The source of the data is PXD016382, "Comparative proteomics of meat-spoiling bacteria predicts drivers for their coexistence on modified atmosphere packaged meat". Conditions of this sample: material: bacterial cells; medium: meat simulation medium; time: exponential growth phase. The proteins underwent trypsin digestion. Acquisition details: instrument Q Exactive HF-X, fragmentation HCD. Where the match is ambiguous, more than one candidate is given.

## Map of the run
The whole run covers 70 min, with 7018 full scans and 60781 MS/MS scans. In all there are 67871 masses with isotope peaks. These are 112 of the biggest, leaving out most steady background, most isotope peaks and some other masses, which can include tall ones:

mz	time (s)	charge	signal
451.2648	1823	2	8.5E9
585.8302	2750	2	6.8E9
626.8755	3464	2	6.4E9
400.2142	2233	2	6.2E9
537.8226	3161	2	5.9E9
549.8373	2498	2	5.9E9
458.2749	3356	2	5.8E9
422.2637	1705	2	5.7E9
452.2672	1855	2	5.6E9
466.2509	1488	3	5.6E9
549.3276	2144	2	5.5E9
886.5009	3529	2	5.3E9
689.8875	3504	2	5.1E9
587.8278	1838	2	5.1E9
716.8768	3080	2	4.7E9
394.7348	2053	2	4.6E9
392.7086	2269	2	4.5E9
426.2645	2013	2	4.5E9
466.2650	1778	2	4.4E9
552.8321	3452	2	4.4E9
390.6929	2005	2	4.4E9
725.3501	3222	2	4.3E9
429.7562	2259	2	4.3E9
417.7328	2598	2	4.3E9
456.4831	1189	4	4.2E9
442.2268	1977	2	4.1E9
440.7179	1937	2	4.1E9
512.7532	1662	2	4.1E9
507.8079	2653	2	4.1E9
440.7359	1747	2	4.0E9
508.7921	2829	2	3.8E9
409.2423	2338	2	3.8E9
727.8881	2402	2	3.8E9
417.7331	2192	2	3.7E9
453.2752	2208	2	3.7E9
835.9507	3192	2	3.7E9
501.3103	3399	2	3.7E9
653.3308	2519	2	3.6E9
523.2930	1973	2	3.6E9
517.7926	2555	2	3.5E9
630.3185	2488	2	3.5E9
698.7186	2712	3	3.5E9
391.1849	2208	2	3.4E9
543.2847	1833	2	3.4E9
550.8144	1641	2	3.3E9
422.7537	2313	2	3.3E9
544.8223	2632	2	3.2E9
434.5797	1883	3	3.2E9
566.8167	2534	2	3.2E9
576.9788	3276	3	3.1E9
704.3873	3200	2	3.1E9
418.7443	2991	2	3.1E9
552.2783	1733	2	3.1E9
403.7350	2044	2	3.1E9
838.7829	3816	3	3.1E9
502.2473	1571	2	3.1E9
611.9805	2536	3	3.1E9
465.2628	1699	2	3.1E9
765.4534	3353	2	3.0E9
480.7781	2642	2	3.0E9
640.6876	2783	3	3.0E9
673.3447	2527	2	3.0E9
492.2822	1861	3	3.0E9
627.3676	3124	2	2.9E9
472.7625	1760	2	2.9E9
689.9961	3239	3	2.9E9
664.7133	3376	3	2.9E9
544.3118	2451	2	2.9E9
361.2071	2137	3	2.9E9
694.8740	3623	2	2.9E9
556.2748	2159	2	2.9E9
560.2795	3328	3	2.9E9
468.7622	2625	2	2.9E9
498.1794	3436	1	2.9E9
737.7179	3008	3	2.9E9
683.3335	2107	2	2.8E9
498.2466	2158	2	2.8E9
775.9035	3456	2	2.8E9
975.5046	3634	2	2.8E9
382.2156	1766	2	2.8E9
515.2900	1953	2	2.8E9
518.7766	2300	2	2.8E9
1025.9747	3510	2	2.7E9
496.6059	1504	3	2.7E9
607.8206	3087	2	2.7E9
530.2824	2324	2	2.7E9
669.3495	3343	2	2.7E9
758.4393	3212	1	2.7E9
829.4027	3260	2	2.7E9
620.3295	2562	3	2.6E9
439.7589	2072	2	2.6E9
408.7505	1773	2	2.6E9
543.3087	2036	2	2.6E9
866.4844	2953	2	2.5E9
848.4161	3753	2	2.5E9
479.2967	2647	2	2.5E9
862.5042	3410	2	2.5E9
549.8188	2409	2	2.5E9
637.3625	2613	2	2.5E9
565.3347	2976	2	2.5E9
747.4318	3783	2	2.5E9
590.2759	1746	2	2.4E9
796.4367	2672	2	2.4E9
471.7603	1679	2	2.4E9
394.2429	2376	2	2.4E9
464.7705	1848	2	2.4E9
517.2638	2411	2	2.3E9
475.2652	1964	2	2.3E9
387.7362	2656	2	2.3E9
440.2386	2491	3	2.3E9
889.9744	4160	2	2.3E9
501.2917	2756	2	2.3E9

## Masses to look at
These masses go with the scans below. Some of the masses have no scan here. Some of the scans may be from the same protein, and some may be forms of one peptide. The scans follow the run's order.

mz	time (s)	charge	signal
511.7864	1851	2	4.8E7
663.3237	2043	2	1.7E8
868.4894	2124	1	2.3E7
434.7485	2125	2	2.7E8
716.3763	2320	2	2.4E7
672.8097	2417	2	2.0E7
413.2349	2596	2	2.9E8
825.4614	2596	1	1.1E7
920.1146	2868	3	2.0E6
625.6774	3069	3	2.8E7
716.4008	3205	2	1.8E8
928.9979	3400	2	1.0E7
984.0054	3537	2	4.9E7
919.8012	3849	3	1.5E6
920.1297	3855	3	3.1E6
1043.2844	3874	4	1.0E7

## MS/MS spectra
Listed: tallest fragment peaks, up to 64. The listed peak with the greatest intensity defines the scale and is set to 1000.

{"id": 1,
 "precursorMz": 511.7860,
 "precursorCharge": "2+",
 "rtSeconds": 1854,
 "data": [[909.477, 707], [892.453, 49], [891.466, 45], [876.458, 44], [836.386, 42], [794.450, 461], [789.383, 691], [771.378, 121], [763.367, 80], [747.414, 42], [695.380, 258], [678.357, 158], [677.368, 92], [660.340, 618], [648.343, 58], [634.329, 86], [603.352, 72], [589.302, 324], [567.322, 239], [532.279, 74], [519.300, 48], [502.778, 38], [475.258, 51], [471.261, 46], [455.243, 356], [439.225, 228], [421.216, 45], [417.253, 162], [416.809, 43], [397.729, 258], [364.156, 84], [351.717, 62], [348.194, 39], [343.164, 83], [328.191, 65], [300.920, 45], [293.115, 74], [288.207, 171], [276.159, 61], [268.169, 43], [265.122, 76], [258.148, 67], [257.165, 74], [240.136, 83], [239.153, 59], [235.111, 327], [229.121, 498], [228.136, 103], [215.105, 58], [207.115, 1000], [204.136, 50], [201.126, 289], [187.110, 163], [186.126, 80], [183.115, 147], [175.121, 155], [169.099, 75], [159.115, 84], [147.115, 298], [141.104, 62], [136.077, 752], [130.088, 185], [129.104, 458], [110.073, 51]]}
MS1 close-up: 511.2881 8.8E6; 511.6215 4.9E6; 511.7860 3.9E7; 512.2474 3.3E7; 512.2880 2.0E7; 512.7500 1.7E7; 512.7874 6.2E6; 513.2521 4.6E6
Match: IDVQKYEK
Probability: 0.99
Peak labels:
- 129.104: y1-H2O
- 130.088: y1-NH3
- 136.077: imm(Y)
- 147.115: y1
- 187.110: internal DV-CO
- 201.126: a2
- 215.105: internal DV
- 228.136: internal VQ
- 229.121: b2
- 257.165: internal QK
- 258.148: y2-H2O
- 265.122: internal YE-CO
- 276.159: y2
- 293.115: internal YE
- 328.191: b3
- 343.164: internal DVQ
- 348.194: y5(2+)
- 397.729: y6(2+)
- 421.216: y3-H2O
- 439.225: y3
- 455.243: y7(2+)
- 471.261: internal DVQK
- 502.778: precursor-H2O(2+)
- 519.300: internal VQKY
- 567.322: y4
- 677.368: y5-H2O
- 678.357: y5-NH3
- 695.380: y5
- 747.414: b6
- 794.450: y6
- 876.458: b7
- 891.466: y7-H2O
- 892.453: y7-NH3
- 909.477: y7
Probably mixed in: AYEAGDEIR (2+, m/z 512.25): y1 175.121, b2 235.111, y2 288.207, b3 364.156, y3 417.253, y4 532.279, y5 589.302, y6 660.340, y7 789.383

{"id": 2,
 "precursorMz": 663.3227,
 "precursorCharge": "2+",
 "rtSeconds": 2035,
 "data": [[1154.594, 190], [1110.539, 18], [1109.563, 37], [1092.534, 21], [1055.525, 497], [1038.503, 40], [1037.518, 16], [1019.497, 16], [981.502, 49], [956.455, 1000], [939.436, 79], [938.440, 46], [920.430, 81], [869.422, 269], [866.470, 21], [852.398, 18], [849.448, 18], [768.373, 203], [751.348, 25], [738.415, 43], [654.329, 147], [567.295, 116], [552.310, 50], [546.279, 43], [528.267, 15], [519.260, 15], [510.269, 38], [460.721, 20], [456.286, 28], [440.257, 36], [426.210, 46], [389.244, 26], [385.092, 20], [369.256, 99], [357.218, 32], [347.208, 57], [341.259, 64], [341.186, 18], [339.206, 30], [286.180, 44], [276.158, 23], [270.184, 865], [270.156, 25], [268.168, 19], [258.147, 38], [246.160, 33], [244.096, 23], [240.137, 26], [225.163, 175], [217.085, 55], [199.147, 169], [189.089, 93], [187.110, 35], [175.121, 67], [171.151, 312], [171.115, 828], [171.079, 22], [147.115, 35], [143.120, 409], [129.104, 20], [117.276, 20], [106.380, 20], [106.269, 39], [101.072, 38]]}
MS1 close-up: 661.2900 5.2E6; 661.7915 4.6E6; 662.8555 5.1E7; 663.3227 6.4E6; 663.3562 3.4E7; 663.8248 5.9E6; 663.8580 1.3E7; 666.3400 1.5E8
Match: SEQDQSVYLEK
Probability: 0.90
Peak labels:
- 101.072: imm(Q)
- 129.104: y1-H2O
- 147.115: y1
- 189.089: a2
- 217.085: b2
- 258.147: y2-H2O
- 276.158: y2
- 389.244: y3
- 546.279: y9-H2O(2+)
- 552.310: y4
- 738.415: y6
- 849.448: y7-NH3
- 866.470: y7
- 981.502: y8
- 1092.534: y9-NH3
- 1109.563: y9
Probably mixed in: AVVVSTNSGYTAR (2+, m/z 662.85): b2 171.115, y1 175.121, y2 246.160, b3 270.184, y3 347.208, b4 369.256, b5 456.286, y4 510.269, y5 567.295, y6 654.329, y7 768.373, y8 869.422, y9 956.455, y10 1055.525, y11 1154.594

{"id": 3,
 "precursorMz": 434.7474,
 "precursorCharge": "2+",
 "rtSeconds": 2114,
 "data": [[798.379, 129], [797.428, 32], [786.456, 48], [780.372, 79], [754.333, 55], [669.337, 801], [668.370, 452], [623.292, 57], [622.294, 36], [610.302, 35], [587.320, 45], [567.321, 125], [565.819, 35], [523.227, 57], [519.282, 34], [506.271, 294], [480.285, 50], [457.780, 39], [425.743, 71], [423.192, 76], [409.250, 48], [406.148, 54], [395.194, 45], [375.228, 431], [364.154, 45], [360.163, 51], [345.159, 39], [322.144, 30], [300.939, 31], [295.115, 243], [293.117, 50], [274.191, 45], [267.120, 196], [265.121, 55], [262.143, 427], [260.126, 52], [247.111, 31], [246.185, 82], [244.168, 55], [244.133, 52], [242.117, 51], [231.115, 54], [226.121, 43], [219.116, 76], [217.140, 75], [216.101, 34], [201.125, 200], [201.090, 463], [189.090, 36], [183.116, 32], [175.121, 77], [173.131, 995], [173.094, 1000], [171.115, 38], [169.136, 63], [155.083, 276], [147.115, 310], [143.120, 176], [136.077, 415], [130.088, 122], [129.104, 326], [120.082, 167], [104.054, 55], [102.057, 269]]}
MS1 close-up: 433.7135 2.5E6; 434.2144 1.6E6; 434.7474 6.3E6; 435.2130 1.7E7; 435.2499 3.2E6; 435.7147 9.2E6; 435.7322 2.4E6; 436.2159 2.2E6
Match: SLTSAYVK
Probability: 0.99
Peak labels:
- 129.104: y1-H2O
- 130.088: y1-NH3
- 136.077: imm(Y)
- 147.115: y1
- 173.131: a2
- 183.116: b2-H2O
- 201.125: b2
- 242.117: internal TSA-H2O
- 246.185: y2
- 260.126: internal TSA
- 322.144: internal SAY
- 409.250: y3
- 423.192: internal TSAY
- 425.743: precursor-H2O(2+)
- 480.285: y4
- 567.321: y5
- 668.370: y6

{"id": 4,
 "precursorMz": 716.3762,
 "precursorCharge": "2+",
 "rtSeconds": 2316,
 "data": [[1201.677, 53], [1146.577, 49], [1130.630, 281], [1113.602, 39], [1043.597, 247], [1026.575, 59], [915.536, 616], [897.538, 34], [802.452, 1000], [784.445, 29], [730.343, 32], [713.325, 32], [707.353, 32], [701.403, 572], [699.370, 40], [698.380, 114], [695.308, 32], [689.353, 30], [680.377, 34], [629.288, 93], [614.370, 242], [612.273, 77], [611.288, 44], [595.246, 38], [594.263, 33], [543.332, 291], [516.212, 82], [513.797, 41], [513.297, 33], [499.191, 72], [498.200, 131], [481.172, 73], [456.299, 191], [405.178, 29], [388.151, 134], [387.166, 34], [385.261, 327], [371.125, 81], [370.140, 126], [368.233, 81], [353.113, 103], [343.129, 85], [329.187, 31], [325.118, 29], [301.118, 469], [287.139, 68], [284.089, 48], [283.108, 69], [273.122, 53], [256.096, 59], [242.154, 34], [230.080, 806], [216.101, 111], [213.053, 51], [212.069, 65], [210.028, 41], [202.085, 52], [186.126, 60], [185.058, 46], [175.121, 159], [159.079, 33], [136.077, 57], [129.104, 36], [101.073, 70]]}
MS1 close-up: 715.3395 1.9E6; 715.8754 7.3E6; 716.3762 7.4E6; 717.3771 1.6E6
Match: DNASQLTSASAPIR picked at isotope +1
Probability: 0.99
Peak labels:
- 101.073: imm(Q)
- 159.079: internal AS
- 175.121: y1
- 202.085: a2
- 212.069: b2-H2O
- 213.053: b2-NH3
- 216.101: internal SQ
- 230.080: b2
- 242.154: internal QL
- 273.122: a3
- 283.108: b3-H2O
- 284.089: b3-NH3
- 287.139: internal ASQ
- 301.118: b3
- 329.187: internal SQL
- 368.233: y3-NH3
- 370.140: b4-H2O
- 371.125: b4-NH3
- 385.261: y3
- 388.151: b4
- 456.299: y4
- 498.200: b5-H2O
- 513.297: y10-H2O(2+)
- 513.797: y10-H2O(2+)+i
- 516.212: b5
- 543.332: y5
- 611.288: b6-H2O
- 612.273: b6-NH3
- 614.370: y6
- 701.403: y7
- 713.325: b7-NH3
- 730.343: b7
- 784.445: y8-H2O
- 802.452: y8
- 915.536: y9
- 1026.575: y10-NH3
- 1043.597: y10
- 1113.602: y11-NH3
- 1130.630: y11
- 1201.677: y12

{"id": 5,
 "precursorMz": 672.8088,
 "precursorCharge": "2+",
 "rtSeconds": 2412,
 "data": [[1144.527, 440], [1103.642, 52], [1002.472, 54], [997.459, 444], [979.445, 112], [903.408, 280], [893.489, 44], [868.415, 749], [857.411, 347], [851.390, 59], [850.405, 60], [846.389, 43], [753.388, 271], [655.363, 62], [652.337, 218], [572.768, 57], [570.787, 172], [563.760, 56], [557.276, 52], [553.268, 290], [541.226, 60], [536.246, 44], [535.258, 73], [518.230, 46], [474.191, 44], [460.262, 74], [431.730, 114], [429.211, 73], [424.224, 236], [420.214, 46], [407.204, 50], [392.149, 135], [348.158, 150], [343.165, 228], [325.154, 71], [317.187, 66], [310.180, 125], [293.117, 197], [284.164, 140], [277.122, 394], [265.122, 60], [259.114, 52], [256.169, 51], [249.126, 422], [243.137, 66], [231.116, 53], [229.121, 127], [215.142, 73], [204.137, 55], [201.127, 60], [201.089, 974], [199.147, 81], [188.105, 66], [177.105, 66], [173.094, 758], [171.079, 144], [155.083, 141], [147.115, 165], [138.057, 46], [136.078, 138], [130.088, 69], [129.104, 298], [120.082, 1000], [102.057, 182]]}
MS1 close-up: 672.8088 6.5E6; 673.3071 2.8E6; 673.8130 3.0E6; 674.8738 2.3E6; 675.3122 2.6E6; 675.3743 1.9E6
Match: AEFEDTVENYK
Probability: 0.99
Peak labels:
- 102.057: imm(E)
- 120.082: imm(F)
- 129.104: y1-H2O
- 130.088: y1-NH3
- 136.078: imm(Y)
- 147.115: y1
- 173.094: a2
- 201.089: b2
- 201.127: internal TV
- 229.121: internal VE
- 249.126: internal EF-CO
- 277.122: internal EF
- 310.180: y2
- 325.154: internal VEN-H2O
- 343.165: internal VEN
- 348.158: b3
- 392.149: internal FED
- 424.224: y3
- 535.258: y4-H2O
- 536.246: y4-NH3
- 553.268: y4
- 563.760: y9-H2O(2+)
- 572.768: y9(2+)
- 652.337: y5
- 753.388: y6
- 850.405: y7-H2O
- 851.390: y7-NH3
- 868.415: y7
- 979.445: y8-H2O
- 997.459: y8
- 1144.527: y9

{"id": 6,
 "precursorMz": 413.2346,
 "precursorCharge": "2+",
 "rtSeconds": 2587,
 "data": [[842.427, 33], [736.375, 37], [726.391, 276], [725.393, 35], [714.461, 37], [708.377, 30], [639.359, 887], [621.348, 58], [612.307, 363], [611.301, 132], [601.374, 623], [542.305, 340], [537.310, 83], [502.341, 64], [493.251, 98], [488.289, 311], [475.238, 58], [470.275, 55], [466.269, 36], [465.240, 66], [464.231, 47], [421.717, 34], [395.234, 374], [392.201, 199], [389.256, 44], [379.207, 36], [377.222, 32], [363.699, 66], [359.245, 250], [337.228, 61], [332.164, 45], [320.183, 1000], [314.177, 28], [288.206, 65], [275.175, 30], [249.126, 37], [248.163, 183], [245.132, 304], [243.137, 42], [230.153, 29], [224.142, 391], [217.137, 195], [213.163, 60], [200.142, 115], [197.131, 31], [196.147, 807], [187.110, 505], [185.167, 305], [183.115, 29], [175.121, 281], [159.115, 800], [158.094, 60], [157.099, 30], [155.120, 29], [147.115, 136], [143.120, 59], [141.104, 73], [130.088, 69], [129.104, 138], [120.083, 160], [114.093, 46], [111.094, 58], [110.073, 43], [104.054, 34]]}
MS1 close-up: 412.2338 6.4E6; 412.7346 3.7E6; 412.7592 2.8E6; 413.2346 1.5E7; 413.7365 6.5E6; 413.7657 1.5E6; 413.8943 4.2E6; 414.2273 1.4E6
Match: VSPFFTK
Probability: 0.99
Peak labels:
- 120.083: imm(F)
- 129.104: y1-H2O
- 130.088: y1-NH3
- 147.115: y1
- 159.115: a2
- 187.110: b2
- 217.137: internal PF-CO
- 230.153: y2-H2O
- 245.132: internal PF
- 248.163: y2
- 249.126: internal FT
- 320.183: y5(2+)
- 332.164: internal SPF
- 363.699: y6(2+)
- 377.222: y3-H2O
- 392.201: internal PFF
- 395.234: y3
- 493.251: internal PFFT
- 542.305: y4
- 621.348: y5-H2O
- 639.359: y5
- 708.377: y6-H2O
- 726.391: y6

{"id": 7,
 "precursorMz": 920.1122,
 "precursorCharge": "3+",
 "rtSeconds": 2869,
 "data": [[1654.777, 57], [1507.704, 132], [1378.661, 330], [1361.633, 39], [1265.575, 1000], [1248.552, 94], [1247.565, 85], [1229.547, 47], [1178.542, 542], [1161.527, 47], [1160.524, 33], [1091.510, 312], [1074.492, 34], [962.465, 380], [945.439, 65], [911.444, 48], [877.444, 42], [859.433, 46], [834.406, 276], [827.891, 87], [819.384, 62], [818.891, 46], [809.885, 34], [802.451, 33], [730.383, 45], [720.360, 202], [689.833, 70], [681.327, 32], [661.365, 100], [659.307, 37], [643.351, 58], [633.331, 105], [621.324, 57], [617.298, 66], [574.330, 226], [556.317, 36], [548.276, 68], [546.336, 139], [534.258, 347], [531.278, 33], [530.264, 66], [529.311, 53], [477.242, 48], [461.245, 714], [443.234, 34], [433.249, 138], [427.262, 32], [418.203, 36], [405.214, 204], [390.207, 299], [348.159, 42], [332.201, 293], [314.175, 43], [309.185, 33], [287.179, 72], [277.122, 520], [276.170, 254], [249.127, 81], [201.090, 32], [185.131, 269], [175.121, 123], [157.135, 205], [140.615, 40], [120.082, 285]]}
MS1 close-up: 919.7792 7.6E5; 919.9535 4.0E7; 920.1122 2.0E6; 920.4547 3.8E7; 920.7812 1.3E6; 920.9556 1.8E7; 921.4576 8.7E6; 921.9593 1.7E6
Match: no confident match

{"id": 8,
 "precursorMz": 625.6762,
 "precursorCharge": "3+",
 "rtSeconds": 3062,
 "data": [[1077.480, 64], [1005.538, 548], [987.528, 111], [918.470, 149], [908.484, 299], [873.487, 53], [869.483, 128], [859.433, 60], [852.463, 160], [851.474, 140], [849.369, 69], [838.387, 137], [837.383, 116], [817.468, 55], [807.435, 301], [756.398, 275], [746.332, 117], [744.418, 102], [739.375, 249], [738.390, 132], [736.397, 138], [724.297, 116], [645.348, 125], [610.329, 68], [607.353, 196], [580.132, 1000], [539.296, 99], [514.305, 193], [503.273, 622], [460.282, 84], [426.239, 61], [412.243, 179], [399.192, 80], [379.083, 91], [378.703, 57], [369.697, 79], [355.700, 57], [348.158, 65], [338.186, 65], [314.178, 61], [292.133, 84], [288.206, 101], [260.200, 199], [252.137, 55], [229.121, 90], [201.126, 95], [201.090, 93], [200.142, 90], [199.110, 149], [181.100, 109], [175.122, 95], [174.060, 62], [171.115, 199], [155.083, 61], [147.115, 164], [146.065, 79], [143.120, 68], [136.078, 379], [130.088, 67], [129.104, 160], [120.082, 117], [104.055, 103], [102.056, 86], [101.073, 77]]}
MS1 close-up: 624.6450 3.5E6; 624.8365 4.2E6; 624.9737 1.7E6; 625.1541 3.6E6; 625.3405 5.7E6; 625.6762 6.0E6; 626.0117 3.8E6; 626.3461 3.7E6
Match: QADKIAEIPTAEFAEIK picked at isotope +1
Probability: 0.99
Peak labels:
- 101.073: a1
- 102.056: imm(E)
- 120.082: imm(F)
- 129.104: y1-H2O
- 130.088: y1-NH3
- 147.115: y1
- 171.115: internal PT-CO
- 181.100: internal PT-H2O
- 199.110: internal PT
- 201.090: internal AE
- 260.200: y2
- 314.178: b6(2+)
- 348.158: internal AEF
- 369.697: b7-H2O(2+)
- 378.703: b7(2+)
- 399.192: internal PTAE
- 426.239: b8-H2O(2+)
- 460.282: y4
- 503.273: y9(2+)
- 607.353: y5
- 610.329: b6-NH3
- 736.397: y6
- 738.390: b7-H2O
- 739.375: b7-NH3
- 756.398: b7
- 807.435: y7
- 851.474: b8-H2O
- 852.463: b8-NH3
- 869.483: b8
- 873.487: y16(2+)
- 908.484: y8
- 987.528: y9-H2O
- 1005.538: y9

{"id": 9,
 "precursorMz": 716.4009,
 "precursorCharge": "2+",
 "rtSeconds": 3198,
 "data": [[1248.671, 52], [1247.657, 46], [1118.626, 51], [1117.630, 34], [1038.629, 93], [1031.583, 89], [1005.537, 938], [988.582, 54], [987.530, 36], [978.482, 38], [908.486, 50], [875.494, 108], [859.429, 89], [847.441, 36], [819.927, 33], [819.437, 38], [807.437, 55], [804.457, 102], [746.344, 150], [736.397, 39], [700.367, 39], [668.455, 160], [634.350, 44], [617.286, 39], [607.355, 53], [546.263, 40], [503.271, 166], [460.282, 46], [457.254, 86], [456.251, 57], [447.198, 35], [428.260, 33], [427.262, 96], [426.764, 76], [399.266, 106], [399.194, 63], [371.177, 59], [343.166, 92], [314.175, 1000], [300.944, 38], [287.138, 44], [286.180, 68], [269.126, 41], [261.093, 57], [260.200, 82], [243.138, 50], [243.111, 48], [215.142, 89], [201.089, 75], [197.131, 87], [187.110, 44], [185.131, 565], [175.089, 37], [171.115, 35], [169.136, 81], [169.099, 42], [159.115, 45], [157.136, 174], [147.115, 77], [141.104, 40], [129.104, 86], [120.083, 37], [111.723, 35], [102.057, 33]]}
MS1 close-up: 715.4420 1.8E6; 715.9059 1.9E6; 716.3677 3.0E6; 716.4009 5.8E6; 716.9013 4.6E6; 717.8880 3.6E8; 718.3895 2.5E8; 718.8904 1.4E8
Match: IAEIPTAEFAEIK
Probability: 0.99
Peak labels:
- 102.057: imm(E)
- 120.083: imm(F)
- 129.104: y1-H2O
- 147.115: y1
- 157.136: a2
- 185.131: b2
- 201.089: internal AE
- 215.142: internal EI-CO
- 243.138: internal EI
- 260.200: y2
- 286.180: a3
- 314.175: b3
- 399.194: internal PTAE
- 399.266: a4
- 427.262: b4
- 460.282: y4
- 503.271: y9(2+)
- 546.263: internal PTAEF
- 607.355: y5
- 736.397: y6
- 807.437: y7
- 908.486: y8
- 987.530: y9-H2O
- 1005.537: y9
- 1118.626: y10
- 1247.657: y11
- 1248.671: y11+i

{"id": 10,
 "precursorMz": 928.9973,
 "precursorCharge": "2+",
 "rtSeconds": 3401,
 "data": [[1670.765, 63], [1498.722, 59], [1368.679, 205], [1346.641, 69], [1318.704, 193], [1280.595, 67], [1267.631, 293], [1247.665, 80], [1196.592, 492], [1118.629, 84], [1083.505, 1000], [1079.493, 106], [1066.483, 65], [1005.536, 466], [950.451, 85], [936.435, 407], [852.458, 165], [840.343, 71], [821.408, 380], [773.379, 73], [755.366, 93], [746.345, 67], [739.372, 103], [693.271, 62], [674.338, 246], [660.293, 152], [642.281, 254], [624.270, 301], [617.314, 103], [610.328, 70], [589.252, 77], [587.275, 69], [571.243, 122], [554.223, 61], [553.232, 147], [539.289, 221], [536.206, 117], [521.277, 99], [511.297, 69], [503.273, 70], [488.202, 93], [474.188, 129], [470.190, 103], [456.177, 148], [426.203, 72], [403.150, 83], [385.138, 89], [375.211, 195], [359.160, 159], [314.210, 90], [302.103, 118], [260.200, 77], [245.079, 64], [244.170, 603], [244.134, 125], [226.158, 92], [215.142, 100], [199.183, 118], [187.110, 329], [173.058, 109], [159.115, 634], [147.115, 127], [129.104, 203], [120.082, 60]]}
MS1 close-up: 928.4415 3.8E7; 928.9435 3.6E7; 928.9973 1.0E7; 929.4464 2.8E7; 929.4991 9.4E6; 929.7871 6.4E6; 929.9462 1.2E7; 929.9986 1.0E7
Against scan 9, this peptide measures about 425.19 Da heavier. The peaks in common include that scan's y1, y2, y9, y9(2+), y10 and y11. Moved by the same mass: that scan's b2 to 610.328 (b6 here), b3 to 739.372 (b7 here), b4 to 852.458 (b8 here).
Match: (pyro)-QADKIAEIPTAEFAEIK
Probability: 0.90
Peak labels:
- 120.082: imm(F)
- 129.104: y1-H2O
- 147.115: y1
- 260.200: y2
- 426.203: b4
- 503.273: y9(2+)
- 511.297: a5
- 521.277: b5-H2O
- 539.289: b5
- 610.328: b6
- 617.314: b12-NH3(2+)
- 739.372: b7
- 852.458: b8
- 1005.536: y9
- 1118.629: y10
- 1247.665: y11
- 1318.704: y12
Probably mixed in: SVGDETAIFDFGNQMPK (2+, m/z 928.44): b2 187.110, b3 244.134, y2 244.170, b4 359.160, y3 375.211, b5 488.202, b6 589.252, b7 660.293, y6 674.338, b8 773.379, y7 821.408, y8 936.435, y9 1083.505, y10 1196.592, y11 1267.631, y12 1368.679

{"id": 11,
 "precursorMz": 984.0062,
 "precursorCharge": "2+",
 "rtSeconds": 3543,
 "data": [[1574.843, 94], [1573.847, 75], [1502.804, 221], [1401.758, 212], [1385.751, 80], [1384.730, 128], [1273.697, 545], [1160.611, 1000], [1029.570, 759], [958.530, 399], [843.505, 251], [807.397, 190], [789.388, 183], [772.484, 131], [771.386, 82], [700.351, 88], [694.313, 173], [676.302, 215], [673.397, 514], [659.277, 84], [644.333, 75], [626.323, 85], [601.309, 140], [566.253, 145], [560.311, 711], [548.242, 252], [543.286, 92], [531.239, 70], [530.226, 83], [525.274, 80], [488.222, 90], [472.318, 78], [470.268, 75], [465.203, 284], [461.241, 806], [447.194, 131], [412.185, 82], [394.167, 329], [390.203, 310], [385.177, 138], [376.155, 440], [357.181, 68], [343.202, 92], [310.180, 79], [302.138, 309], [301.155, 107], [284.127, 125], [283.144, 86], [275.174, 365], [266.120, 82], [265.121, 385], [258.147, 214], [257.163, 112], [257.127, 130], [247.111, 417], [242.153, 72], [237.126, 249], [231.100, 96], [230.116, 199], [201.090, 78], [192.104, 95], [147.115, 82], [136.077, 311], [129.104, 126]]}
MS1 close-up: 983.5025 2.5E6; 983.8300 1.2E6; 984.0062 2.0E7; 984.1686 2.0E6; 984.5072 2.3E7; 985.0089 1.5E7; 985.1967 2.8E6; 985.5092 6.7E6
Match: YTEATQLMADAVIVADQK
Probability: 0.99
Peak labels:
- 129.104: y1-H2O
- 136.077: imm(Y)
- 147.115: y1
- 201.090: internal EA
- 230.116: internal TQ
- 231.100: internal TE
- 237.126: a2
- 242.153: internal QL
- 247.111: b2-H2O
- 257.163: y2-H2O
- 258.147: y2-NH3
- 265.121: b2
- 275.174: y2
- 283.144: internal ATQ-H2O
- 284.127: internal TEA-H2O
- 301.155: internal ATQ
- 302.138: internal TEA
- 343.202: internal TQL
- 357.181: internal ADAV
- 376.155: b3-H2O
- 390.203: y3
- 394.167: b3
- 447.194: b4-H2O
- 461.241: y4
- 465.203: b4
- 543.286: y5-NH3
- 548.242: b5-H2O
- 560.311: y5
- 566.253: b5
- 673.397: y6
- 676.302: b6-H2O
- 694.313: b6
- 789.388: b7-H2O
- 807.397: b7
- 843.505: y8
- 958.530: y9
- 1029.570: y10
- 1160.611: y11
- 1273.697: y12
- 1384.730: y13-NH3
- 1401.758: y13
- 1502.804: y14
- 1573.847: y15
- 1574.843: y15+i

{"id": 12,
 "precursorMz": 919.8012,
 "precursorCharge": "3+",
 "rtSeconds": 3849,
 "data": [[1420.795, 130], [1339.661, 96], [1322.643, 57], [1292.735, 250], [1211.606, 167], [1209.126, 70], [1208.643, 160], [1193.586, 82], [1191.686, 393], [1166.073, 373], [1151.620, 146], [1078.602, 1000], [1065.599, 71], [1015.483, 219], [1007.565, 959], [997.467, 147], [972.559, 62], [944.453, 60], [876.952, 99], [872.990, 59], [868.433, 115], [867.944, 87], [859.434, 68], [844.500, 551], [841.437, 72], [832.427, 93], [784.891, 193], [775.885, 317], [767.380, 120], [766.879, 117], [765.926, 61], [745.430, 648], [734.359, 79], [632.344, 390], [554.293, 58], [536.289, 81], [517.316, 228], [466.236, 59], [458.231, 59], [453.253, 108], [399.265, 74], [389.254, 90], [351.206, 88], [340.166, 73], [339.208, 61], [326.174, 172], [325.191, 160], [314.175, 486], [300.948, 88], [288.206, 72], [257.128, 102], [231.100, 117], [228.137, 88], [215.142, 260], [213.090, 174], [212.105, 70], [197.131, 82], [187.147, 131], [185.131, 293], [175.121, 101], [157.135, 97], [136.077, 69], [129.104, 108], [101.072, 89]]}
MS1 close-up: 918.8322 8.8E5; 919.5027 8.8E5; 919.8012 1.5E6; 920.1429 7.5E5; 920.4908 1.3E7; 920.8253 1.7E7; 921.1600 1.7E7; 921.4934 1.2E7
Relative to scan 9, the neutral mass is about 1325.59 Da heavier. Shared peaks include scan 9's b2 and b3. Moved by the same mass, divided by the ion's charge: scan 9's y9(2+) to 1166.073 (y20(2+) here).
Match: IAEIPTAEFAEIKAEFEDTVENYK
Probability: 0.60
Peak labels:
- 129.104: y1-H2O
- 136.077: imm(Y)
- 157.135: a2
- 185.131: b2
- 314.175: b3
- 784.891: y13-NH3(2+)
- 868.433: y7
- 997.467: y8
- 1166.073: y20(2+)
- 1322.643: y23(2+)
Probably mixed in: ETLNGDADKAPVQQTLAYVLDQTLR (3+, m/z 920.49): y1 175.121, b2 231.100, y2 288.206, y3 389.254, b4 458.231, y4 517.316, y5 632.344, y6 745.430, y7 844.500, y8 1007.565, b10 1015.483, y9 1078.602, y10 1191.686, b12 1211.606, y11 1292.735, b13 1339.661, y12 1420.795

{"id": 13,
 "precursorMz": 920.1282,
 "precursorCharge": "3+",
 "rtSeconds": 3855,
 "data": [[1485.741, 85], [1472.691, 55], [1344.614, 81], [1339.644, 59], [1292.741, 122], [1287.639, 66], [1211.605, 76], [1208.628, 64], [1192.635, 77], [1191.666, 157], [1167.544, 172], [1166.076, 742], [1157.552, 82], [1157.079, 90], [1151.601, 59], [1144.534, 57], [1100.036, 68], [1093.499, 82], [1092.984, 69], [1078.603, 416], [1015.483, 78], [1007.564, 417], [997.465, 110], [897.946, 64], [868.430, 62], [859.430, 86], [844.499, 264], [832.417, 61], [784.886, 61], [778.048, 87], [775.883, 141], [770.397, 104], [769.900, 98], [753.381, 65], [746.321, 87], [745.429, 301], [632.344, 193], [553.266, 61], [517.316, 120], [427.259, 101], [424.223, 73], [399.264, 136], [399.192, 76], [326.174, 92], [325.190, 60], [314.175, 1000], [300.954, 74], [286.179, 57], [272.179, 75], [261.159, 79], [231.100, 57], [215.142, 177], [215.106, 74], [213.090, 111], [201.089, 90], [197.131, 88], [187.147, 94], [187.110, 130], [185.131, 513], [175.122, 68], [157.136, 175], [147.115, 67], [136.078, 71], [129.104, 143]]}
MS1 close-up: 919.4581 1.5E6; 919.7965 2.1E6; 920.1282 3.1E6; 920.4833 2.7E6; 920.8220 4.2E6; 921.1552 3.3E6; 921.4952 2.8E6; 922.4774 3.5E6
Match: IAEIPTAEFAEIKAEFEDTVENYK picked at isotope +1
Probability: 0.90
Peak labels:
- 129.104: y1-H2O
- 136.078: imm(Y)
- 147.115: y1
- 157.136: a2
- 185.131: b2
- 286.179: a3
- 314.175: b3
- 399.192: internal PTAE
- 399.264: a4
- 424.223: y3
- 427.259: b4
- 553.266: y4
- 753.381: y6
- 784.886: y13-NH3(2+)
- 868.430: y7
- 997.465: y8
- 1144.534: y9
- 1157.079: y20-H2O(2+)
- 1157.552: y20-NH3(2+)
- 1166.076: y20(2+)
- 1344.614: y11
- 1472.691: y12

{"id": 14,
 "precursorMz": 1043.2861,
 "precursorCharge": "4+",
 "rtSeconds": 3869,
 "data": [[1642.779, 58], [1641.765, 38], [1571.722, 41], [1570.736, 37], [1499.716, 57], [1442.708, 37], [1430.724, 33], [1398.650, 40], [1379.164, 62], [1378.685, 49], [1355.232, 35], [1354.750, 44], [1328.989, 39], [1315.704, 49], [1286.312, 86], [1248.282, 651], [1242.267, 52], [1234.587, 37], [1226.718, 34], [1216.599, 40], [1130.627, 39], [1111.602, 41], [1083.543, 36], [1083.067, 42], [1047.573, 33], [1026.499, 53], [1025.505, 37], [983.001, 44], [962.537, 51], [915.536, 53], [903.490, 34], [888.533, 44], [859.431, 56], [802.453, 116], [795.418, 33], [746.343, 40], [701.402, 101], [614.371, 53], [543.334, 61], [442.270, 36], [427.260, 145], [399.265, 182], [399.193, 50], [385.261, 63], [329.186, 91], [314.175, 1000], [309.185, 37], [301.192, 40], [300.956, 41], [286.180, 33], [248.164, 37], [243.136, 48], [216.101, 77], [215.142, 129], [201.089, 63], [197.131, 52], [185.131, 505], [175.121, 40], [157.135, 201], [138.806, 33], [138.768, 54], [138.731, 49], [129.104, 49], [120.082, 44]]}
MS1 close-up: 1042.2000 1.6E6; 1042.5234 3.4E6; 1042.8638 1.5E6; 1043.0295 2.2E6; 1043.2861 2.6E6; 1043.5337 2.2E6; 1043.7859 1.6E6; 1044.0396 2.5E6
Match: IAEIPTAEFAEIKAEFEDTVENYKDNASQLTSASAPIR picked at isotope +1
Probability: 0.90
Peak labels:
- 120.082: imm(F)
- 157.135: a2
- 175.121: y1
- 185.131: b2
- 197.131: internal LT-H2O
- 201.089: internal AE
- 215.142: internal LT
- 216.101: internal SQ
- 243.136: internal EI
- 286.180: a3
- 314.175: b3
- 329.186: internal KAE
- 385.261: y3
- 399.193: internal PTAE
- 399.265: a4
- 427.260: b4
- 442.270: internal AEIK
- 543.334: y5
- 614.371: y6
- 701.402: y7
- 802.453: y8
- 915.536: y9
- 983.001: y18(2+)
- 1083.067: y20(2+)
- 1130.627: y11
- 1248.282: y34(3+)
- 1315.704: y13
- 1328.989: y36(3+)
- 1378.685: y25(2+)
- 1430.724: y14
- 1442.708: y26(2+)

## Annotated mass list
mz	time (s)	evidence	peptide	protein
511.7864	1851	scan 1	IDVQKYEK	Chemotaxis protein (A0AB35G1P0)
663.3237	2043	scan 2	SEQDQSVYLEK	Chemotaxis protein (A0AB35G1P0)
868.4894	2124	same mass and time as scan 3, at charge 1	SLTSAYVK	Chemotaxis protein (A0AB35G1P0)
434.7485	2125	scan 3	SLTSAYVK	Chemotaxis protein (A0AB35G1P0)
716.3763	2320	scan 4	DNASQLTSASAPIR picked at isotope +1	Chemotaxis protein (A0AB35G1P0)
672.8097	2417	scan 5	AEFEDTVENYK	Chemotaxis protein (A0AB35G1P0)
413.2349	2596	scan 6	VSPFFTK	Chemotaxis protein (A0AB35G1P0)
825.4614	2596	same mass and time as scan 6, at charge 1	VSPFFTK	Chemotaxis protein (A0AB35G1P0)
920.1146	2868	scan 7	unlabelled	-
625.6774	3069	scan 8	QADKIAEIPTAEFAEIK picked at isotope +1	Chemotaxis protein (A0AB35G1P0)
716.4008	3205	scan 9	IAEIPTAEFAEIK	Chemotaxis protein (A0AB35G1P0)
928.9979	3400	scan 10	(pyro)-QADKIAEIPTAEFAEIK	Chemotaxis protein (A0AB35G1P0)
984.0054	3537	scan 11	YTEATQLMADAVIVADQK	Chemotaxis protein (A0AB35G1P0)
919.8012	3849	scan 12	IAEIPTAEFAEIKAEFEDTVENYK (uncertain)	Chemotaxis protein (A0AB35G1P0), if the peptide is right
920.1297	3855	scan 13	IAEIPTAEFAEIKAEFEDTVENYK picked at isotope +1	Chemotaxis protein (A0AB35G1P0)
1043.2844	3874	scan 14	IAEIPTAEFAEIKAEFEDTVENYKDNASQLTSASAPIR picked at isotope +1	Chemotaxis protein (A0AB35G1P0)

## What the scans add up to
- Scans 1, 2, 3, 4, 5, 6, 8, 9, 10, 11, 13 and 14: 11 peptides of Chemotaxis protein (KII88_09405, A0AB35G1P0). These scans cover residues 30-36, 42-83 and 90-134 of its 147 residues. Scan 12 may belong here too.